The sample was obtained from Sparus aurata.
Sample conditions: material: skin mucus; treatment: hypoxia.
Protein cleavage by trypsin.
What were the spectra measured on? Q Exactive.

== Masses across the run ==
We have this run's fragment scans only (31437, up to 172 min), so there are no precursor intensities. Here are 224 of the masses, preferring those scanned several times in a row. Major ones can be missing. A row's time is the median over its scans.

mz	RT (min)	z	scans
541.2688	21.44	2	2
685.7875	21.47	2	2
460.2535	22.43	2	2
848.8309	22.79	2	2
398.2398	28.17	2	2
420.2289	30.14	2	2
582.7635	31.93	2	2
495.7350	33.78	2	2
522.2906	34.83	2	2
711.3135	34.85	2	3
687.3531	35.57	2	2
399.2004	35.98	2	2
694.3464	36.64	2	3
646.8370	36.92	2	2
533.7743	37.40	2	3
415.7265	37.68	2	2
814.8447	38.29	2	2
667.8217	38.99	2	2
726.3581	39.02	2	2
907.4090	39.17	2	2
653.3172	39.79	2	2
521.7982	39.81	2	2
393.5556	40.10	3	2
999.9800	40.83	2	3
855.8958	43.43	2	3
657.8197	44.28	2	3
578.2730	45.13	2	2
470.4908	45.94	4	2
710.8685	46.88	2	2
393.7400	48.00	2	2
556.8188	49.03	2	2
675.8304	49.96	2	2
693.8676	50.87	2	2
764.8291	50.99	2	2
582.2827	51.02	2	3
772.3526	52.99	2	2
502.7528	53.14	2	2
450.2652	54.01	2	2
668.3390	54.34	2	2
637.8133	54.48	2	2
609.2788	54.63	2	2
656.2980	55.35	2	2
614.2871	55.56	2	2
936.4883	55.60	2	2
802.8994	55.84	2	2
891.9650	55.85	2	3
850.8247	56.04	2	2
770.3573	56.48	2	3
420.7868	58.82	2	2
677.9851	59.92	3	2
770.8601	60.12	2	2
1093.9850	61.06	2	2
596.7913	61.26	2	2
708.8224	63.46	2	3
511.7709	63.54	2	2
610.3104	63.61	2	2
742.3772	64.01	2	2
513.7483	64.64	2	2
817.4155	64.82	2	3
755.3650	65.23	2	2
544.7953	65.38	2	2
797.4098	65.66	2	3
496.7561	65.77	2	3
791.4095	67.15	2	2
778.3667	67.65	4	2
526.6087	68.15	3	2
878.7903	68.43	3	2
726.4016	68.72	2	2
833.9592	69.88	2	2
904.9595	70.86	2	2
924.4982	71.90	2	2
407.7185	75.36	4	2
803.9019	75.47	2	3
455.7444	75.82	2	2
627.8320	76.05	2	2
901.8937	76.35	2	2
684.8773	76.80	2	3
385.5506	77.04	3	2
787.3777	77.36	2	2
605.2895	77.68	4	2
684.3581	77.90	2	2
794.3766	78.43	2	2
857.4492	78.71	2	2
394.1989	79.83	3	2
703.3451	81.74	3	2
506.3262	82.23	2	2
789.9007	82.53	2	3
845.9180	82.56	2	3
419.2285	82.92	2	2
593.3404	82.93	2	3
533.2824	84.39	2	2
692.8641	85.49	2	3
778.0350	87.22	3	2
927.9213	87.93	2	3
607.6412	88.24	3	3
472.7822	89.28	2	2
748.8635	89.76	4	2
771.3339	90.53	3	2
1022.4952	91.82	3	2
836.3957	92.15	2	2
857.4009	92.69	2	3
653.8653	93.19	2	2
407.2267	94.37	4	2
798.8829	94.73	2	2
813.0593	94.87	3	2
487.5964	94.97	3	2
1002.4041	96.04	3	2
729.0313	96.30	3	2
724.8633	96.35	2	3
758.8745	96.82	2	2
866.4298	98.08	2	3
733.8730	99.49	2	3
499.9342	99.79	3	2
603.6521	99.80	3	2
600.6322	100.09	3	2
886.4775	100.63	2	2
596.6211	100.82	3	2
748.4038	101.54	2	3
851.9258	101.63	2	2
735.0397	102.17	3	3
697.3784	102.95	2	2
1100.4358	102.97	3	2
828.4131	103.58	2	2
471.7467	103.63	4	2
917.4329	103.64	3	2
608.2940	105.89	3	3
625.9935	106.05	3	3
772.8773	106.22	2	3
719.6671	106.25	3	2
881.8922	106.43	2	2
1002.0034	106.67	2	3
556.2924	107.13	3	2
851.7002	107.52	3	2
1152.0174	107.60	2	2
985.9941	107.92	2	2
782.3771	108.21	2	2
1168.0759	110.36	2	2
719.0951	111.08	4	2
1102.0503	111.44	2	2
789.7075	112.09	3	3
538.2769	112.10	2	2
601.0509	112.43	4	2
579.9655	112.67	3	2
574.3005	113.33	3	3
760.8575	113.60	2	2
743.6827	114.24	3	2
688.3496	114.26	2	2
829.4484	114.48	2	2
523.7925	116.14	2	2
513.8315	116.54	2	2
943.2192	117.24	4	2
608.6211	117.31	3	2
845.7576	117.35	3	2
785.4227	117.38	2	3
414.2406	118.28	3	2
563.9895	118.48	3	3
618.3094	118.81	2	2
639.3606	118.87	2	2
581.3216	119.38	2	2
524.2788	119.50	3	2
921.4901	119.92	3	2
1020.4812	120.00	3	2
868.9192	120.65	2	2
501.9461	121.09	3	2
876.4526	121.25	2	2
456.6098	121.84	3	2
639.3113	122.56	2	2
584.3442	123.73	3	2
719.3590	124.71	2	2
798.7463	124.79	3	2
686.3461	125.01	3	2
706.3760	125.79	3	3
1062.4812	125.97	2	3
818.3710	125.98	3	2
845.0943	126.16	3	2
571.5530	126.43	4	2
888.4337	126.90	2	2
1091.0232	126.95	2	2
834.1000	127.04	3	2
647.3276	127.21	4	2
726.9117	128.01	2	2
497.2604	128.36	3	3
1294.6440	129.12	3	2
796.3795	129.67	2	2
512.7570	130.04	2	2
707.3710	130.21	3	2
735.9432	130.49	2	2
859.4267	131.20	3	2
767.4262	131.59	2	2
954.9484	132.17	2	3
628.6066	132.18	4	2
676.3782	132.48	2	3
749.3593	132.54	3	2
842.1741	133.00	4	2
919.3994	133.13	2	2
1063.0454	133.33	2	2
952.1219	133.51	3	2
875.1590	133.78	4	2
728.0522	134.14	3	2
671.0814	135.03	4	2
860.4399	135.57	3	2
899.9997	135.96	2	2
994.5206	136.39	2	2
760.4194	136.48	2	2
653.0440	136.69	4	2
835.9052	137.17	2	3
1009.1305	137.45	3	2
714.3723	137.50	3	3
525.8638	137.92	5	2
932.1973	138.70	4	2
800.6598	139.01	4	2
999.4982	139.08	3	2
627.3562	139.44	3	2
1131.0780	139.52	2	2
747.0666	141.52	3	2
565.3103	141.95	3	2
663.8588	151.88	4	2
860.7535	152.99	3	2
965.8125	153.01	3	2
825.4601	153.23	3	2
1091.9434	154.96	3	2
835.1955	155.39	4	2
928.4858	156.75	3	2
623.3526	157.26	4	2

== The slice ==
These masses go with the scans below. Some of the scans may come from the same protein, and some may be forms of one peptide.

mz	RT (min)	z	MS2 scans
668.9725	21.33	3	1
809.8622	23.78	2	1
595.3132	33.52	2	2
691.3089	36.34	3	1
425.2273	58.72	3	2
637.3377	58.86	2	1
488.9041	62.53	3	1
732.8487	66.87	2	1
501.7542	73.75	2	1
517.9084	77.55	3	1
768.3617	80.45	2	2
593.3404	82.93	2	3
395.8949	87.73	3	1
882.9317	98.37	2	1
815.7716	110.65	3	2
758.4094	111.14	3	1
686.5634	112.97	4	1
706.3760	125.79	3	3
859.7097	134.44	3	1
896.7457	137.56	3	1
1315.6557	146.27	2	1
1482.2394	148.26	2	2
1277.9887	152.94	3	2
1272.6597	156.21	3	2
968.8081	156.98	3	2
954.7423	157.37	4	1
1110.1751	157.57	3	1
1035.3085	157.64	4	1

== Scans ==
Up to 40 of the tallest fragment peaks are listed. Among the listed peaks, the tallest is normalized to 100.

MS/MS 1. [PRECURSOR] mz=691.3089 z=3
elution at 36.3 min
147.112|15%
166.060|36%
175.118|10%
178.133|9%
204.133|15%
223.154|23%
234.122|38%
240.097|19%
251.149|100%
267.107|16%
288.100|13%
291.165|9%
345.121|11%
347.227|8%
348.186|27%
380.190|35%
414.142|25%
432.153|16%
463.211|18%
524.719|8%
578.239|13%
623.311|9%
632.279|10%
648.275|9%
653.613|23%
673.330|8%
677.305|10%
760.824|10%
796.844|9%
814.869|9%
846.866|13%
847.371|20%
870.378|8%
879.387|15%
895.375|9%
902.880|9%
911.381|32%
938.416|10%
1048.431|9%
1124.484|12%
Annotated peaks: 147.112 y1; 204.133 y2; 223.154 a2; 251.149 b2; 267.107 internal HE; 291.165 y3; 348.186 y4; 380.190 b3; 463.211 y5; 524.719 y10²⁺; 578.239 y6; 623.311 b6; 653.613 y19³⁺; 677.305 y7; 760.824 y15²⁺; 796.844 b15-NH3²⁺; 814.869 y17-CH4SO²⁺; 846.866 y17²⁺; 847.371 y9-CH4SO; 902.880 y18-NH3²⁺; 1048.431 y10
Best hit: LHETAAMAAQHSM(ox)VDDGSGK [good]
Source protein: Scinderin like a (scinla, A0A671V0U3)

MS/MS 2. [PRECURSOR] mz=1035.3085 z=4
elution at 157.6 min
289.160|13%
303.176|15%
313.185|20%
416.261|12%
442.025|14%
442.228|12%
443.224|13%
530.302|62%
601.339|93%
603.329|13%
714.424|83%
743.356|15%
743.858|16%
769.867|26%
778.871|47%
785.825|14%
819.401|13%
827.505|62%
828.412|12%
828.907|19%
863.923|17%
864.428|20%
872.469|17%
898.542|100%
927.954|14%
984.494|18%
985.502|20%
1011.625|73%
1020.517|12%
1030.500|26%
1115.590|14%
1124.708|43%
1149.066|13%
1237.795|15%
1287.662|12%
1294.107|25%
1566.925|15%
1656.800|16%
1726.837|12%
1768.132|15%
Annotated peaks: 303.176 y2; 313.185 internal AQL; 416.261 y3; 442.228 b9-H2O²⁺; 443.224 internal NTNL; 530.302 y4; 601.339 y5; 714.424 y6; 743.356 b14²⁺; 743.858 b14²⁺+i; 769.867 b15-H2O²⁺; 778.871 b15²⁺; 819.401 b16-H2O²⁺; 827.505 y7; 828.412 b16²⁺; 828.907 b16²⁺+i; 863.923 b17²⁺; 864.428 b17²⁺+i; 898.542 y8; 927.954 b18²⁺; 984.494 b19²⁺; 1011.625 y9; 1030.500 b10; 1124.708 y10; 1237.795 y11; 1566.925 y14; 1726.837 b17
Best hit: EILSGTGDKEPQTEAVAQLAQELYNTNLLIALIANLQR [good]
Source protein: Calcium binding protein 39, like 1 (cab39l1, A0A671X367)

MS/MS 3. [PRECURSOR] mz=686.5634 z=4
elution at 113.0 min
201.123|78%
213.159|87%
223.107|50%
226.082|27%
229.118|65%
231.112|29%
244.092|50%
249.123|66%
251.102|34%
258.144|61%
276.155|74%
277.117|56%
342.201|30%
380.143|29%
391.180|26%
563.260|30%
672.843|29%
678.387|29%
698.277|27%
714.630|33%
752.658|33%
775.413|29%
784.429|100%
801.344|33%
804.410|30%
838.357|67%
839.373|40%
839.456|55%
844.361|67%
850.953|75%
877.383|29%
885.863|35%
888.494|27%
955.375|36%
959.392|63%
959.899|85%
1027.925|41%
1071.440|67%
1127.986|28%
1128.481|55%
Annotated peaks: 213.159 b2; 258.144 y2-H2O; 276.155 y2; 342.201 b3; 391.180 y3; 698.277 y5; 714.630 y17³⁺; 801.344 y19³⁺; 844.361 y20³⁺; 877.383 y21³⁺; 885.863 y14²⁺; 955.375 y7; 959.392 y15²⁺; 959.899 y15²⁺+i; 1027.925 y16²⁺; 1071.440 y17²⁺; 1127.986 y18²⁺; 1128.481 y18²⁺+i
Best hit: LVEFLSHFQTDRAEDEQFC(cam)DEK [firm]
Source protein: Calcium binding protein 39, like 1 (cab39l1, A0A671X367)

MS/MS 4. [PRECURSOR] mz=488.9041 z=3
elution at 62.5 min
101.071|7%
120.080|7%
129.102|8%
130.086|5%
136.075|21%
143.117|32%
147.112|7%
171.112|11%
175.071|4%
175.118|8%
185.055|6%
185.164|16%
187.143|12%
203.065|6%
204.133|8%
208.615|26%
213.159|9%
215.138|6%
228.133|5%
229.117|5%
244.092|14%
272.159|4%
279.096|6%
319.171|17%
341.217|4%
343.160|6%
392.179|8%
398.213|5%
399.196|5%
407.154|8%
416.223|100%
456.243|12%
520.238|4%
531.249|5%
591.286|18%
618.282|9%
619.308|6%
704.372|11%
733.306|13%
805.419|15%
Annotated peaks: 101.071 imm(Q); 136.075 imm(Y); 175.071 internal DS-CO; 175.118 y1; 185.055 internal DS-H2O; 185.164 a2; 203.065 internal DS; 208.615 y4²⁺; 213.159 b2; 228.133 internal VQ; 229.117 internal LD; 244.092 internal QD; 279.096 internal DY; 319.171 y3; 341.217 b3; 343.160 internal VQD; 392.179 internal DYL; 398.213 y4-H2O; 399.196 y4-NH3; 407.154 internal QDY; 416.223 y4; 456.243 b4; 520.238 internal QDYL; 531.249 y5; 618.282 y6; 619.308 b5; 733.306 y7
Best hit: IVQDYLDSDPSGR [firm]
Source protein: Scinderin like a (scinla, A0A671V0U3)

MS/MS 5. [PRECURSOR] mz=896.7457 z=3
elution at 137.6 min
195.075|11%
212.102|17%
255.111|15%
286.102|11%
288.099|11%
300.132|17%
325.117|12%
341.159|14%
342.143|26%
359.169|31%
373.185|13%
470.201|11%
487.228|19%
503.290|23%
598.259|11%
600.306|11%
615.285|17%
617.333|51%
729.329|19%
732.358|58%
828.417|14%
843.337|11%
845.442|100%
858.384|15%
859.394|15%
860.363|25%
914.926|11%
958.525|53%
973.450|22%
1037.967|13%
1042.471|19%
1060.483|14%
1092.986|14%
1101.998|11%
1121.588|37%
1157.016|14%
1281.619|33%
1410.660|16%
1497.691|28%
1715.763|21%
Annotated peaks: 195.075 b2-NH3; 212.102 b2; 341.159 b3-H2O; 342.143 b3-NH3; 359.169 b3; 373.185 internal PFQ; 470.201 b4-NH3; 487.228 b4; 503.290 y5; 598.259 b5-NH3; 600.306 y6-NH3; 615.285 b5; 617.333 y6; 729.329 b6; 732.358 y7; 828.417 y8-NH3; 843.337 b7-NH3; 845.442 y8; 858.384 y15²⁺; 860.363 b7; 914.926 y16²⁺; 958.525 y9; 973.450 b8; 1042.471 b9-H2O; 1060.483 b9; 1092.986 y19-NH3²⁺; 1121.588 y10; 1157.016 y20-NH3²⁺; 1281.619 y11; 1410.660 y12; 1497.691 y13; 1715.763 y15
Best hit: NPFQQNMLSMSEC(cam)YILDNGGNKK [good]
Source protein: Scinderin like a (scinla, A0A671V0U3)

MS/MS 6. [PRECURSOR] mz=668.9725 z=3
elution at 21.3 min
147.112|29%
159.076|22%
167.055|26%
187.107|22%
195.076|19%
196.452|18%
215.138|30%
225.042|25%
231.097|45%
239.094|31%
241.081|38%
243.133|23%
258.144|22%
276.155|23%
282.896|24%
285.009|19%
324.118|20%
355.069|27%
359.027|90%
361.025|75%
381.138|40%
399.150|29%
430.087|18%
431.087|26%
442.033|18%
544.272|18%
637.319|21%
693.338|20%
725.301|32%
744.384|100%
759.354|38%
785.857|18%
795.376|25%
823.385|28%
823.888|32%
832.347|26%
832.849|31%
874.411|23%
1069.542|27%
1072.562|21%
Annotated peaks: 147.112 y1; 231.097 a2; 241.081 b2-H2O; 258.144 y2-H2O; 276.155 y2; 399.150 b4-H2O; 637.319 y11²⁺; 744.384 y6; 759.354 y13²⁺; 823.385 y15²⁺; 823.888 y15²⁺+i; 1072.562 y9
Best hit: EETGADESNTNLPNKEEK [good]
Source protein: Putative E3 ubiquitin-protein ligase UBR7 (ubr7, A0A671VVW6)

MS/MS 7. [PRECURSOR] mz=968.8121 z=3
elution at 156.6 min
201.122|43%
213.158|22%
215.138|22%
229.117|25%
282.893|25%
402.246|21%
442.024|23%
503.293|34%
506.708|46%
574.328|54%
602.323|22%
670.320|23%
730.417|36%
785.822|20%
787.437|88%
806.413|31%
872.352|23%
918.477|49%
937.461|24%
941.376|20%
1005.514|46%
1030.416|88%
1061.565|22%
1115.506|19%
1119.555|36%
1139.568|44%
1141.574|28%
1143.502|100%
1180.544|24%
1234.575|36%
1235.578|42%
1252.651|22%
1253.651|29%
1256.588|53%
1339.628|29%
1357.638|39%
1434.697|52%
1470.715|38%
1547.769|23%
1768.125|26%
Annotated peaks: 201.122 internal IS; 215.138 internal LT; 229.117 internal LD; 402.246 y3; 503.293 y4; 506.708 b10-H2O²⁺; 574.328 y5; 670.320 b13-H2O²⁺; 730.417 y7; 787.437 y8; 872.352 b8; 918.477 y9; 941.376 b9-H2O; 1005.514 y10; 1030.416 b10; 1115.506 a11; 1119.555 y11; 1143.502 b11; 1234.575 y12; 1235.578 y12+i; 1256.588 b12; 1339.628 b13-H2O; 1357.638 b13; 1434.697 y14; 1470.715 b14; 1547.769 y15
Best hit: C(pyrocam)SRDELGASAILTISLDNSMGGVATQVR [fair]
Source protein: Scinderin like a (scinla, A0A671V0U3), if the peptide is right

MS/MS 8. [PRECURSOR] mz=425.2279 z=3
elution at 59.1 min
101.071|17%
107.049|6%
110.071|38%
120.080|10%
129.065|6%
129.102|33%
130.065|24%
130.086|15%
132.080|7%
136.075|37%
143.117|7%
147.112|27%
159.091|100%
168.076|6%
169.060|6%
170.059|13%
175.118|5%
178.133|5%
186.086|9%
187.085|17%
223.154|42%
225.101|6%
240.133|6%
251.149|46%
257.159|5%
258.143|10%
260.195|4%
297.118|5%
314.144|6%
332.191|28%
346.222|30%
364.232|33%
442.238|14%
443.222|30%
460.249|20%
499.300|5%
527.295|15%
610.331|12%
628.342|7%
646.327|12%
Annotated peaks: 101.071 imm(Q); 110.071 imm(H); 129.102 y1-H2O; 130.086 y1-NH3; 136.075 imm(Y); 147.112 y1; 159.091 imm(W); 186.086 internal QG; 223.154 a2; 251.149 b2; 257.159 y2-H2O; 258.143 y2-NH3; 314.144 internal QGQ; 332.191 y3; 346.222 b3-H2O; 364.232 b3; 442.238 y4-H2O; 443.222 y4-NH3; 460.249 y4; 499.300 a4; 527.295 b4; 610.331 b5-H2O; 628.342 b5; 646.327 y5
Best hit: HIIYTWQGQK [firm]
Source protein: Scinderin like a (scinla, A0A671V0U3)

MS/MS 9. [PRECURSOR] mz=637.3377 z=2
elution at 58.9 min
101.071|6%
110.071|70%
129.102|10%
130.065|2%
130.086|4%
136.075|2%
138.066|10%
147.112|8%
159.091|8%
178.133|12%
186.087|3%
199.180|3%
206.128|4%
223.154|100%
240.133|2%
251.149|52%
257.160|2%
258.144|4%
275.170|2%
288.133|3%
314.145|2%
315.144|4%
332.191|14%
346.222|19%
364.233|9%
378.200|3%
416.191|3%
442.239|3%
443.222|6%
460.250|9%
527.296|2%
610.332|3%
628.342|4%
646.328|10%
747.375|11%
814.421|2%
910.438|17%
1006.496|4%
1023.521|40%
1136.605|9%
The same neutral mass as scan 8, at another charge and at about the same time. Shared peaks include that scan's b2, b3, b4, b5, y1, y3, y4 and y5.
Annotated peaks: 101.071 imm(Q); 110.071 imm(H); 129.102 y1-H2O; 130.086 y1-NH3; 136.075 imm(Y); 147.112 y1; 159.091 imm(W); 186.087 internal QG; 223.154 a2; 251.149 b2; 257.160 y2-H2O; 258.144 y2-NH3; 275.170 y2; 288.133 internal TW; 314.145 internal QGQ; 315.144 internal WQ; 332.191 y3; 346.222 b3-H2O; 364.233 b3; 378.200 internal IYT; 416.191 internal TWQ; 442.239 y4-H2O; 443.222 y4-NH3; 460.250 y4; 527.296 b4; 610.332 b5-H2O; 628.342 b5; 646.328 y5; 747.375 y6; 814.421 b6; 910.438 y7; 1006.496 y8-NH3; 1023.521 y8; 1136.605 y9
Best hit: HIIYTWQGQK [firm]
Source protein: Scinderin like a (scinla, A0A671V0U3)

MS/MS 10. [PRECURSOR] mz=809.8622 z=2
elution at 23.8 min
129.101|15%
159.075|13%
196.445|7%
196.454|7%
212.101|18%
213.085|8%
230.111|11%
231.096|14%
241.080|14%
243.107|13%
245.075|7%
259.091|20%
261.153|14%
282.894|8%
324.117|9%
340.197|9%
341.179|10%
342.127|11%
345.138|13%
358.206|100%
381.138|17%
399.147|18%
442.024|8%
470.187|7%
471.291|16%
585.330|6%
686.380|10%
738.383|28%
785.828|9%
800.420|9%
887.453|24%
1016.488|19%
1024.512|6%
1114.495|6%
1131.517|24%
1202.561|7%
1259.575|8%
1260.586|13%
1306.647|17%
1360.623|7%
Annotated peaks: 129.101 y1-H2O; 159.075 internal TG; 212.101 internal PN; 230.111 internal TGA; 231.096 a2; 241.080 b2-H2O; 245.075 internal DE; 259.091 b2; 261.153 y2; 340.197 y3-H2O; 341.179 y3-NH3; 342.127 b3-H2O; 345.138 internal TGAD; 358.206 y3; 399.147 b4-H2O; 470.187 b5-H2O; 471.291 y4; 585.330 y5; 686.380 y6; 800.420 y7; 887.453 y8; 1016.488 y9; 1114.495 y10-NH3; 1131.517 y10; 1202.561 y11; 1259.575 y12; 1360.623 y13
Best hit: EETGADESNTNLPNK [firm]
Source protein: Putative E3 ubiquitin-protein ligase UBR7 (ubr7, A0A671VVW6)

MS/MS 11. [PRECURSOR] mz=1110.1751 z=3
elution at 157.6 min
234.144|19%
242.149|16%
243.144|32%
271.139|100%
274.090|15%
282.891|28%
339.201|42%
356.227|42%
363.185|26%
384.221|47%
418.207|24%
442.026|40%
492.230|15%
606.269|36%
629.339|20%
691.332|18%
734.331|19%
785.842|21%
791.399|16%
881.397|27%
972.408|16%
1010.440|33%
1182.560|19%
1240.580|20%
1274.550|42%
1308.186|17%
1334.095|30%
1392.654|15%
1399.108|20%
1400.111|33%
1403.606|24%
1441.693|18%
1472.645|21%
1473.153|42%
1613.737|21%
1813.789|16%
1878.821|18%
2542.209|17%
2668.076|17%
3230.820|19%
Annotated peaks: 234.144 y2; 242.149 internal QL; 243.144 a4; 271.139 b4; 356.227 a5; 363.185 y3; 384.221 b5; 492.230 y4; 606.269 y5; 734.331 y6; 881.397 y7; 1010.440 y8; 1274.550 y10; 1334.095 y23²⁺; 1403.606 y11; 1473.153 y25²⁺; 1613.737 y13
Best hit: GAAAIFMMQLDDHLGGSPIQ(deam)YTEFQNEESK [good]
Source protein: Scinderin like a (scinla, A0A671V0U3)

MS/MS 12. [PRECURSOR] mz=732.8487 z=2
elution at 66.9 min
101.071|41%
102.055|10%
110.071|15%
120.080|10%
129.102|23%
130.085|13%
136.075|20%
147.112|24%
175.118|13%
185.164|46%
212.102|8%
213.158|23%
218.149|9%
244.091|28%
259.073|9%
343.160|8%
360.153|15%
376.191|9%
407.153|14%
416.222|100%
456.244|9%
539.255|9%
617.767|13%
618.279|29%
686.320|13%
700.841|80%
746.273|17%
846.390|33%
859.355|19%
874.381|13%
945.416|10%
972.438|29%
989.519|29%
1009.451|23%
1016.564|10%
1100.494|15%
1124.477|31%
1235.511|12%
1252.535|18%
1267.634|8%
Same neutral mass as scan 4, at another charge, but 4 min later. Shared peaks include that scan's b2, b4, y1, y4 and y6.
Annotated peaks: 101.071 imm(Q); 136.075 imm(Y); 175.118 y1; 185.164 a2; 213.158 b2; 244.091 internal QD; 343.160 internal VQD; 407.153 internal QDY; 416.222 y4; 456.244 b4; 617.767 y11-H2O²⁺; 618.279 y6; 846.390 y8; 1009.451 y9; 1124.477 y10; 1235.511 y11-NH3; 1252.535 y11
Best hit: IVQDYLDSDPSGR [firm]
Source protein: Scinderin like a (scinla, A0A671V0U3)

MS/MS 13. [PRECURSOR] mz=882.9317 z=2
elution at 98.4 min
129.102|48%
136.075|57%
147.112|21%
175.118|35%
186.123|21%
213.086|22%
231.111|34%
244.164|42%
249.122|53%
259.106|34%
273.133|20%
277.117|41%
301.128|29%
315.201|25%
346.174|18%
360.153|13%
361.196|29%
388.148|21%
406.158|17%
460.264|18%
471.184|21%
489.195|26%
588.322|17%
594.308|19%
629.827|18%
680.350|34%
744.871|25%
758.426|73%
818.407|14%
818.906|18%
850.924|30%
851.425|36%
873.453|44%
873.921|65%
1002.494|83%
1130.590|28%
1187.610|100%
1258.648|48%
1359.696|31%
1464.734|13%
Annotated peaks: 175.118 y1; 186.123 internal GK; 249.122 a2; 259.106 b2-H2O; 277.117 b2; 361.196 y2; 388.148 b3-H2O; 406.158 b3; 460.264 y3; 489.195 b4-H2O; 588.322 y4; 594.308 y10²⁺; 629.827 y11²⁺; 680.350 y12²⁺; 744.871 y13²⁺; 758.426 y6; 818.407 y14²⁺; 818.906 y14²⁺+i; 873.453 y7; 873.921 precursor-H2O²⁺; 1002.494 y8; 1130.590 y9; 1187.610 y10; 1258.648 y11; 1359.696 y12
Best hit: EFETAGKEDGLQVWR [firm]
Source protein: Scinderin like a (scinla, A0A671V0U3)

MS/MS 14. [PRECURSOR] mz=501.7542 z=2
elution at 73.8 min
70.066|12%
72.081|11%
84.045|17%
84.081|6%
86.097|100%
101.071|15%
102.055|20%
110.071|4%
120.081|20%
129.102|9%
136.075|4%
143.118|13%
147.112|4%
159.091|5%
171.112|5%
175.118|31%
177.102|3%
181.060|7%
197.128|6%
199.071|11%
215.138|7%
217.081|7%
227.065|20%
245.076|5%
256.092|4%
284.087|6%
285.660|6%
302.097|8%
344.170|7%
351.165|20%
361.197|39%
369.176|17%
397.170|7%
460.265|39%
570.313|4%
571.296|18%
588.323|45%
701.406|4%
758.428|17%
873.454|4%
Against scan 13, the neutral mass is about 762.35 Da lighter. Shared peaks include scan 13's y1, y2, y3, y4, y6 and y7.
Annotated peaks: 72.081 imm(V); 84.045 imm(E-H2O); 86.097 imm(L/I); 101.071 imm(Q); 102.055 a1; 143.118 internal GL-CO; 159.091 imm(W); 171.112 internal GL; 175.118 y1; 217.081 a2; 227.065 b2-H2O; 245.076 b2; 284.087 b3-H2O; 302.097 b3; 344.170 y2-NH3; 361.197 y2; 397.170 b4-H2O; 460.265 y3; 570.313 y4-H2O; 571.296 y4-NH3; 588.323 y4; 701.406 y5; 758.428 y6; 873.454 y7
Best hit: EDGLQVWR [firm]
Source protein: Scinderin like a (scinla, A0A671V0U3)

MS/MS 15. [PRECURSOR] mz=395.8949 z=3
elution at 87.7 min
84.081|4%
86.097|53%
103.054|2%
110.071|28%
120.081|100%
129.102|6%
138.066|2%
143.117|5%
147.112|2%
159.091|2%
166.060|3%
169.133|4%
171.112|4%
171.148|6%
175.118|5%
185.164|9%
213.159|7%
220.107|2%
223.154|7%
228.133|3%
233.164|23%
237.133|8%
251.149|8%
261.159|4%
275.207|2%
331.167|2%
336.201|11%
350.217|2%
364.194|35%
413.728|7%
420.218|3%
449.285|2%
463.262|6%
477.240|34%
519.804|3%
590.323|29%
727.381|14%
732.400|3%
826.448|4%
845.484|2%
Annotated peaks: 86.097 imm(L/I); 110.071 imm(H); 120.081 imm(F); 143.117 internal LG-CO; 171.112 internal LG; 175.118 y1; 185.164 internal LV-CO; 213.159 internal LV; 223.154 internal HL-CO; 228.133 internal LGG; 233.164 a2; 237.133 internal VH; 251.149 internal HL; 261.159 b2; 336.201 internal VVH; 350.217 internal VHL; 364.194 y7²⁺; 413.728 y8²⁺; 420.218 y4; 449.285 internal LVVH; 463.262 y9²⁺; 477.240 y5; 519.804 y10²⁺; 590.323 y6; 727.381 y7; 826.448 y8
Best hit: FLVVHLGGTSR [firm]
Source protein: Scinderin like a (scinla, A0A671V0U3)

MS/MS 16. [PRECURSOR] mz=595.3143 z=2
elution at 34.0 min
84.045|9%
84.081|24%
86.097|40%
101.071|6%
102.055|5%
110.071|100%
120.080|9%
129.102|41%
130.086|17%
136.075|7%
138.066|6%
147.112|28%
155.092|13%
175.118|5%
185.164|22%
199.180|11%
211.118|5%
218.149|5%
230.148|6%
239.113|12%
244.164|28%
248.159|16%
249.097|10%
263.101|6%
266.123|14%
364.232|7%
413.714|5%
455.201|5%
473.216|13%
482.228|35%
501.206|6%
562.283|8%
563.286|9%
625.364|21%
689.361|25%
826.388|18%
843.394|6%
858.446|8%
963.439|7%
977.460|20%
Annotated peaks: 84.081 imm(K-NH3); 86.097 imm(L/I); 110.071 imm(H); 129.102 y1-H2O; 130.086 y1-NH3; 136.075 imm(Y); 147.112 y1; 199.180 a2; 230.148 y2-H2O; 248.159 y2; 364.232 b3; 482.228 y8²⁺; 826.388 y7; 843.394 b7; 963.439 y8
Best hit: LLHSDNYVTK [firm]
Source protein: Calcium binding protein 39, like 1 (cab39l1, A0A671X367)

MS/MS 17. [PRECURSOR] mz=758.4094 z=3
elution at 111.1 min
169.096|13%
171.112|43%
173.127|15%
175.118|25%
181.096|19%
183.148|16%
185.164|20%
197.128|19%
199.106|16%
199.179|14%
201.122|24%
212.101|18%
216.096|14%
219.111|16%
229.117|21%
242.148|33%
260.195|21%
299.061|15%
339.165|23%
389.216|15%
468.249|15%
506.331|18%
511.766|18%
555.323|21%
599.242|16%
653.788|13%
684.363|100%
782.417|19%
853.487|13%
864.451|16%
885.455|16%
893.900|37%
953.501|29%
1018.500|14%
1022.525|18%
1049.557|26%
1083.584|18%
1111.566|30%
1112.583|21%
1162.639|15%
Annotated peaks: 260.195 y2; 468.249 b9-H2O²⁺; 506.331 y4; 511.766 b10-H2O²⁺; 555.323 b5; 684.363 b6; 864.451 b8-H2O; 953.501 b9; 1022.525 b10-H2O; 1049.557 y9; 1111.566 b11; 1162.639 y10
Best hit: RAVEVEPTASALNTNDVFVLK [good]
Source protein: Scinderin like a (scinla, A0A671V0U3)

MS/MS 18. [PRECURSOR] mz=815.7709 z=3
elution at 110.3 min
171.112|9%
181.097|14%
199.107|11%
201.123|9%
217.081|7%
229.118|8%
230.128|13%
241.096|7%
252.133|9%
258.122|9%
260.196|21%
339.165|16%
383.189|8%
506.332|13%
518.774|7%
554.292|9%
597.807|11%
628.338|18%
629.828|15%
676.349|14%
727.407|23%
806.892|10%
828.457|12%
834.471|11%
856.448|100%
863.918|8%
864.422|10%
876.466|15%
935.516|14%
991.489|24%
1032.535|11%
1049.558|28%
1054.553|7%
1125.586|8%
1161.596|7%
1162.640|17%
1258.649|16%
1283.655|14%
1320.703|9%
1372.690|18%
Relative to scan 17, the neutral mass is about 172.08 Da heavier. The peaks in common include scan 17's y2, y4, y9 and y10. Shifted by that mass: that scan's b5 to 727.407 (b7 here), b6 to 856.448 (b8 here), b9 to 1125.586 (b11 here), b11 to 1283.655 (b13 here).
Annotated peaks: 171.112 internal AV; 181.097 internal PT-H2O; 199.107 internal PT; 201.123 internal VE-CO; 229.118 internal VE; 260.196 y2; 506.332 y4; 518.774 b10-H2O²⁺; 554.292 b11-H2O²⁺; 597.807 b12-H2O²⁺; 628.338 b6; 727.407 b7; 828.457 a8; 834.471 y7; 856.448 b8; 935.516 y8; 1032.535 y9-NH3; 1049.558 y9; 1054.553 b10; 1125.586 b11; 1162.640 y10; 1283.655 b13; 1320.703 y12
Best hit: ATRAVEVEPTASALNTNDVFVLK [firm]
Source protein: Scinderin like a (scinla, A0A671V0U3)

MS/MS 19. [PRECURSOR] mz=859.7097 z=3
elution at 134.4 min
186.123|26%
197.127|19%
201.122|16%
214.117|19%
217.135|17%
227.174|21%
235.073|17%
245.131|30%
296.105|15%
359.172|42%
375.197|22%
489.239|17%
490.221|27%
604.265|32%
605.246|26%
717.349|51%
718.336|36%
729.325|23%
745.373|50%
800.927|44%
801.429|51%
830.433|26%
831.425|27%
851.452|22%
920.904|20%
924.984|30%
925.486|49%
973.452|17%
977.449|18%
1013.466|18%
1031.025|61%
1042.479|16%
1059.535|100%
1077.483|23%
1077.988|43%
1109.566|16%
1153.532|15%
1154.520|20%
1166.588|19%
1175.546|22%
Annotated peaks: 359.172 b3; 375.197 y4; 489.239 y5; 604.265 y6; 717.349 y7; 729.325 b6; 830.433 y8; 973.452 b8; 1042.479 b9-H2O; 1153.532 y10
Best hit: NPFQQNMLSM(ox)SEC(cam)YILDNGGNK isolated at M+1 [tentative]; alternatively NPFQQNMLSM(ox)SEC(cam)YILDN(deam)GGNK [speculative]
Source protein: Scinderin like a (scinla, A0A671V0U3), if the peptide is right

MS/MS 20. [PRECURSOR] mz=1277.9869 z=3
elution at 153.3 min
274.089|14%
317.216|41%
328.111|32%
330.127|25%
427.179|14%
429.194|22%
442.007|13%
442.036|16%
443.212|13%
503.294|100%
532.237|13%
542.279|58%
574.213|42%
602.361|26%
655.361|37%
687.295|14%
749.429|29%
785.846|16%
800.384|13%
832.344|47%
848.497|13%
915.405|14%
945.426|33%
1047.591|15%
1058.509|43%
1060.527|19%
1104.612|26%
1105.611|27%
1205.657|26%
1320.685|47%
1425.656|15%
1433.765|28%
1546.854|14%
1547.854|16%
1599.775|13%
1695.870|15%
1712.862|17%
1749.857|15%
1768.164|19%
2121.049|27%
Annotated peaks: 317.216 y3; 328.111 internal PDD; 330.127 internal AEE; 427.179 internal PDDV; 429.194 internal AEEV; 443.212 internal IAEE; 503.294 y4; 532.237 internal PGEFT; 574.213 internal PDDVM(ox); 602.361 y5; 655.361 b6; 687.295 internal PDDVM(ox)I; 749.429 y6; 848.497 y7; 1047.591 y9; 1060.527 y19²⁺; 1104.612 y10; 1105.611 y10+i; 1205.657 y11; 1320.685 y12; 1433.765 y13; 1546.854 y14; 1547.854 y14+i; 1599.775 b15; 1712.862 b16
Best hit: LIAEEVPGEFTQGDLLPDDVM(ox)ILDTGAQVFVWIGK [good]
Source protein: Scinderin like a (scinla, A0A671V0U3)

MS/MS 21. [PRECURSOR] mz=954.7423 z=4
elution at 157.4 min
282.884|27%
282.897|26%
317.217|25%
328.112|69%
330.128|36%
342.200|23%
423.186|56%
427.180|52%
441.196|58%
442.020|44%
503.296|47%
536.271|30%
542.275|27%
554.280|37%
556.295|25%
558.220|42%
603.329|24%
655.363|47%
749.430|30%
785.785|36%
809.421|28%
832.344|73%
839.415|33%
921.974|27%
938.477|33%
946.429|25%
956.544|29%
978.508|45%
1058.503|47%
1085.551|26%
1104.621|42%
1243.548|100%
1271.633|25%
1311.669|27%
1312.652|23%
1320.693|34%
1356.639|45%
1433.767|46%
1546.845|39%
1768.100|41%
Relative to scan 20, the neutral mass is about 16.00 Da lighter. The peaks in common include that scan's b6, y3, y4, y6, y10, y12, y13 and y14.
Annotated peaks: 317.217 y3; 328.112 internal PDD; 330.128 internal AEE; 342.200 internal DLL; 427.180 internal PDDV; 441.196 internal LPDD; 503.296 y4; 556.295 b5; 558.220 internal PDDVM; 603.329 y11²⁺; 655.363 b6; 749.430 y6; 938.477 b9; 1085.551 b10; 1104.621 y10; 1320.693 y12; 1433.767 y13; 1546.845 y14
Best hit: LIAEEVPGEFTQGDLLPDDVMILDTGAQVFVWIGK [good]
Source protein: Scinderin like a (scinla, A0A671V0U3)

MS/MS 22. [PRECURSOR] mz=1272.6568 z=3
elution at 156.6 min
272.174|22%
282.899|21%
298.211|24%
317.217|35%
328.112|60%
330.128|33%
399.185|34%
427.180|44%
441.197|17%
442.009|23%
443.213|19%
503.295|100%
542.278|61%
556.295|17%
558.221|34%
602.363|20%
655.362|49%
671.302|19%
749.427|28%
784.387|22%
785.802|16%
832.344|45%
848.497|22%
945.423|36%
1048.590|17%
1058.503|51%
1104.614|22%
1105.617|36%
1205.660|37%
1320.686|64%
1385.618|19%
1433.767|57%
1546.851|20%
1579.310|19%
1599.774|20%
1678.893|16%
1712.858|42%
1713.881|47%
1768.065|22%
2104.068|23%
Same neutral mass as scan 21, in a different charge state. The peaks in common include that scan's b6, y3, y4, y6, y10, y12, y13 and y14.
Annotated peaks: 298.211 b3; 317.217 y3; 328.112 internal PDD; 330.128 internal AEE; 427.180 internal PDDV; 441.197 internal LPDD; 443.213 internal IAEE; 503.295 y4; 556.295 b5; 558.221 internal PDDVM; 602.363 y5; 655.362 b6; 671.302 internal PDDVMI; 749.427 y6; 848.497 y7; 1104.614 y10; 1205.660 y11; 1320.686 y12; 1433.767 y13; 1546.851 y14; 1599.774 b15; 1712.858 b16; 2104.068 y19
Best hit: LIAEEVPGEFTQGDLLPDDVMILDTGAQVFVWIGK [good]
Source protein: Scinderin like a (scinla, A0A671V0U3)

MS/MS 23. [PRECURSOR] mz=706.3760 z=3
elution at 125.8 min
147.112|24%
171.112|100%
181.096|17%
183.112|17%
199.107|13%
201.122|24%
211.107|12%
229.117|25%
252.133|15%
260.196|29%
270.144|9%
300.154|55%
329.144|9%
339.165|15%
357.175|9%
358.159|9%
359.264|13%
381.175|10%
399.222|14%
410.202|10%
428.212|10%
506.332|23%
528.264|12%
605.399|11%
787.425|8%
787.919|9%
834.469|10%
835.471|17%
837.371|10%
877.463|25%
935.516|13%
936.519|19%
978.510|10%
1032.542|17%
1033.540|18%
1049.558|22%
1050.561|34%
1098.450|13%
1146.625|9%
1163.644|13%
Relative to scan 17, the neutral mass is about 156.10 Da lighter. Shared peaks include scan 17's y2, y4 and y9. Moved by the same mass: that scan's b5 to 399.222 (b4 here), b6 to 528.264 (b5 here).
Annotated peaks: 147.112 y1; 171.112 b2; 181.096 internal PT-H2O; 199.107 internal PT; 201.122 internal VE-CO; 211.107 internal VE-H2O; 229.117 internal VE; 252.133 internal PTA-H2O; 260.196 y2; 270.144 internal PTA; 300.154 b3; 329.144 internal NDV; 357.175 internal PTAS; 358.159 internal EVE; 359.264 y3; 399.222 b4; 428.212 internal PTASA; 506.332 y4; 528.264 b5; 605.399 y5; 834.469 y7; 935.516 y8; 1049.558 y9
Best hit: AVEVEPTASALNTNDVFVLK [firm]
Source protein: Scinderin like a (scinla, A0A671V0U3)

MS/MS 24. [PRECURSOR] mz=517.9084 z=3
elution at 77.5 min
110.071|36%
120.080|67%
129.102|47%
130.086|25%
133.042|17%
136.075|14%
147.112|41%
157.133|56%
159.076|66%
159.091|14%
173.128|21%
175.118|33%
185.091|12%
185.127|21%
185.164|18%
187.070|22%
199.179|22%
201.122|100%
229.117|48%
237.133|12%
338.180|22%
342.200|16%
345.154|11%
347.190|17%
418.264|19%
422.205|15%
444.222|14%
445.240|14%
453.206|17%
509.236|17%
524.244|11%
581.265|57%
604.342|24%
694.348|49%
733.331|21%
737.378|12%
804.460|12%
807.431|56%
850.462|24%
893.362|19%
Annotated peaks: 110.071 imm(H); 120.080 imm(F); 129.102 y1-H2O; 130.086 y1-NH3; 147.112 y1; 159.076 a2; 187.070 b2; 338.180 internal SLH; 422.205 y4; 445.240 y5-CH4SO; 509.236 y5; 524.244 b5
Best hit: DASLHVFSDASGAM(ox)K [good]
Source protein: a variant or close relative of Scinderin like a (scinla, A0A671V0U3)

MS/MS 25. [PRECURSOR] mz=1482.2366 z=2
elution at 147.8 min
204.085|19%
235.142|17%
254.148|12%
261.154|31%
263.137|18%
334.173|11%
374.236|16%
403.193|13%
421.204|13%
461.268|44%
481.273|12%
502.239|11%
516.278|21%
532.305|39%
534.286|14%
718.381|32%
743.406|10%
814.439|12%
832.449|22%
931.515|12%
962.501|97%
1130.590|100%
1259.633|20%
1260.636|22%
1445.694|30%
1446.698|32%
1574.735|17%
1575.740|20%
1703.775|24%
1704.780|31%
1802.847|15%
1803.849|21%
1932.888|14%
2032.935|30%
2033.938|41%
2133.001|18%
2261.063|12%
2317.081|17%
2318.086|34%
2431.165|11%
Annotated peaks: 235.142 a2; 261.154 y3; 263.137 b2; 334.173 b3; 374.236 y4; 403.193 b4-H2O; 421.204 b4; 461.268 y5; 502.239 internal APFW; 516.278 b5-H2O; 532.305 y6; 534.286 b5; 718.381 y7; 743.406 b8-H2O; 814.439 b9-H2O; 832.449 b9; 931.515 b10; 962.501 y9; 1130.590 y11; 1259.633 y12; 1260.636 y12+i; 1445.694 y14; 1446.698 y14+i; 1574.735 y15; 1575.740 y15+i; 1703.775 y16; 1704.780 y16+i; 1802.847 y17; 1803.849 y17+i; 2032.935 y19; 2033.938 y19+i; 2317.081 y23; 2318.086 y23+i
Best hit: YVASLLGGAVTEVEEGEEPAPFWASLGGK [firm]
Source protein: Scinderin like a (scinla, A0A671V0U3)

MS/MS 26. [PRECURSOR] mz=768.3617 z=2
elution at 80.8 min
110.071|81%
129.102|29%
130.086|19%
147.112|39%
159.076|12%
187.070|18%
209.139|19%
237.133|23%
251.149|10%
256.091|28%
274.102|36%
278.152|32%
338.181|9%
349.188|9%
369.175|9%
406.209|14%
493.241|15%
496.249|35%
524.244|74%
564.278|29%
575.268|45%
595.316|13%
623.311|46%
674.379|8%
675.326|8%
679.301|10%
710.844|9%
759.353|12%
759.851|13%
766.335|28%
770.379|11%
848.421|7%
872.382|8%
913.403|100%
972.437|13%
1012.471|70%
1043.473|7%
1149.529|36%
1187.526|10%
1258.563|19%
Relative to scan 24, this peptide measures about 15.99 Da lighter. Shared peaks include that scan's b2, b5 and y1. Shifted by that mass: scan 24's y4 to 406.209, y5 to 493.241.
Annotated peaks: 110.071 imm(H); 129.102 y1-H2O; 130.086 y1-NH3; 147.112 y1; 159.076 a2; 187.070 b2; 209.139 internal HV-CO; 237.133 internal HV; 251.149 internal LH; 256.091 b3-H2O; 274.102 b3; 278.152 y2; 338.181 internal SLH; 349.188 y3; 369.175 b4-H2O; 406.209 y4; 493.241 y5; 496.249 a5; 524.244 b5; 564.278 y6; 575.268 y11²⁺; 595.316 a6; 623.311 b6; 675.326 y13²⁺; 679.301 y7; 710.844 y14²⁺; 759.353 precursor-H2O²⁺; 759.851 precursor-NH3²⁺; 766.335 y8; 770.379 b7; 913.403 y9; 972.437 b9; 1012.471 y10; 1043.473 b10; 1149.529 y11; 1187.526 b12; 1258.563 b13
Best hit: DASLHVFSDASGAMK [firm]
Source protein: a variant or close relative of Scinderin like a (scinla, A0A671V0U3)

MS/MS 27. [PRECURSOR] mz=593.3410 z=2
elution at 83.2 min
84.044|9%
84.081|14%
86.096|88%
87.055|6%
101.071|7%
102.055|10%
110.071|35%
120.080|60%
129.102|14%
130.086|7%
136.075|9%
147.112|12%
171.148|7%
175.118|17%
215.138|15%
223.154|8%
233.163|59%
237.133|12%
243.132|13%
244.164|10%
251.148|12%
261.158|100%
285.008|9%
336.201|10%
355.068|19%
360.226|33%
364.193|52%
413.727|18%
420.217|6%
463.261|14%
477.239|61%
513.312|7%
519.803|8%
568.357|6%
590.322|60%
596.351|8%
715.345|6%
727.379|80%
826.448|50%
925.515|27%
Same neutral mass as scan 15, at another charge, but 5 min earlier. Recurring here: that scan's y5, y6, y7, y7²⁺, y8, y8²⁺, y9²⁺ and y10²⁺.
Annotated peaks: 86.096 imm(L/I); 110.071 imm(H); 120.080 imm(F); 175.118 y1; 223.154 internal HL-CO; 233.163 a2; 237.133 internal VH; 251.148 internal HL; 261.158 b2; 336.201 internal VVH; 360.226 b3; 364.193 y7²⁺; 413.727 y8²⁺; 420.217 y4; 463.261 y9²⁺; 477.239 y5; 519.803 y10²⁺; 568.357 a5; 590.322 y6; 596.351 b5; 727.379 y7; 826.448 y8; 925.515 y9
Best hit: FLVVHLGGTSR [firm]
Source protein: Scinderin like a (scinla, A0A671V0U3)

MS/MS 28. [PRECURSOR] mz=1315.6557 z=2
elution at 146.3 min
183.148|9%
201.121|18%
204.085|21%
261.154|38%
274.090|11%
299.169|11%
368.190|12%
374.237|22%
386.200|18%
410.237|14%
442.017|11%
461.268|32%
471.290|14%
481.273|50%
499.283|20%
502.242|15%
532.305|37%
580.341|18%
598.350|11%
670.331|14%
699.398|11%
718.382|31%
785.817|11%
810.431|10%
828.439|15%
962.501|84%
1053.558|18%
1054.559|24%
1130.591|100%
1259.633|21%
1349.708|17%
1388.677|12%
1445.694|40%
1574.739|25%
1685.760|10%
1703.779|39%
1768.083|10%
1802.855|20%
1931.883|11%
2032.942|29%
Against scan 25, the neutral mass is about 333.16 Da lighter. Recurring here: that scan's y9, y11, y12, y14, y15, y16, y17 and y19. Shifted by that mass: scan 25's b5 to 201.121 (b2 here), b9 to 499.283 (b6 here), b10 to 598.350 (b7 here).
Annotated peaks: 201.121 b2; 261.154 y3; 299.169 internal LGGA; 374.237 y4; 410.237 b5-H2O; 461.268 y5; 471.290 a6; 481.273 b6-H2O; 499.283 b6; 502.242 internal APFW; 532.305 y6; 580.341 b7-H2O; 598.350 b7; 670.331 internal PAPFWA; 699.398 b8; 718.382 y7; 810.431 b9-H2O; 828.439 b9; 962.501 y9; 1130.591 y11; 1259.633 y12; 1388.677 y13; 1445.694 y14; 1574.739 y15; 1685.760 y16-H2O; 1703.779 y16; 1802.855 y17; 1931.883 y18; 2032.942 y19
Best hit: SLLGGAVTEVEEGEEPAPFWASLGGK [firm]
Source protein: Scinderin like a (scinla, A0A671V0U3)

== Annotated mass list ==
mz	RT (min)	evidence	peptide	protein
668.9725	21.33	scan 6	EETGADESNTNLPNKEEK	ubr7
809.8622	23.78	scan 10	EETGADESNTNLPNK	ubr7
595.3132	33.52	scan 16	LLHSDNYVTK	cab39l1
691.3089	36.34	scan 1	LHETAAMAAQHSM(ox)VDDGSGK	scinla
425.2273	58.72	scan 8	HIIYTWQGQK	scinla
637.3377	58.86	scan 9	HIIYTWQGQK	scinla
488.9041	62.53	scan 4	IVQDYLDSDPSGR	scinla
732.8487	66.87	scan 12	IVQDYLDSDPSGR	scinla
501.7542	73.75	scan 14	EDGLQVWR	scinla
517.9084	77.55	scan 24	DASLHVFSDASGAM(ox)K	a variant or close relative of scinla
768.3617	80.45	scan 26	DASLHVFSDASGAMK	a variant or close relative of scinla
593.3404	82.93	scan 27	FLVVHLGGTSR	scinla
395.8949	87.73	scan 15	FLVVHLGGTSR	scinla
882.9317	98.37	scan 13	EFETAGKEDGLQVWR	scinla
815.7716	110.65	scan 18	ATRAVEVEPTASALNTNDVFVLK	scinla
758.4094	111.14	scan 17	RAVEVEPTASALNTNDVFVLK	scinla
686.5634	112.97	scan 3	LVEFLSHFQTDRAEDEQFC(cam)DEK	cab39l1
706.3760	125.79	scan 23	AVEVEPTASALNTNDVFVLK	scinla
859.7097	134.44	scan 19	NPFQQNMLSM(ox)SEC(cam)YILDNGGNK isolated at M+1 (uncertain)	scinla, if the peptide is right
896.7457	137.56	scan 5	NPFQQNMLSMSEC(cam)YILDNGGNKK	scinla
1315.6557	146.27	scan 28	SLLGGAVTEVEEGEEPAPFWASLGGK	scinla
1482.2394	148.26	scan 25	YVASLLGGAVTEVEEGEEPAPFWASLGGK	scinla
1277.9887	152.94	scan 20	LIAEEVPGEFTQGDLLPDDVM(ox)ILDTGAQVFVWIGK	scinla
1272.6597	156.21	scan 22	LIAEEVPGEFTQGDLLPDDVMILDTGAQVFVWIGK	scinla
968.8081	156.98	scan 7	C(pyrocam)SRDELGASAILTISLDNSMGGVATQVR (uncertain)	scinla, if the peptide is right
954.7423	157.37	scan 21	LIAEEVPGEFTQGDLLPDDVMILDTGAQVFVWIGK	scinla
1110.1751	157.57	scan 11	GAAAIFMMQLDDHLGGSPIQ(deam)YTEFQNEESK	scinla
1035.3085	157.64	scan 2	EILSGTGDKEPQTEAVAQLAQELYNTNLLIALIANLQR	cab39l1

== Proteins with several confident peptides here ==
- Scans 1, 4, 5, 8, 9, 11, 12, 13, 14, 15, 17, 18, 20, 21, 22, 23, 24, 25, 26, 27 and 28: 15 peptides of Scinderin like a (scinla, A0A671V0U3) or of its close relatives. Scans 7 and 19 may belong here too.
- Scans 2, 3 and 16: 3 peptides of Calcium binding protein 39, like 1 (cab39l1, A0A671X367). These scans cover residues 52-89, 217-226 and 302-323 of its 342 residues.
- Scans 6 and 10: 2 peptides of Putative E3 ubiquitin-protein ligase UBR7 (ubr7, A0A671VVW6). These scans cover residues 314-331 of its 492 residues.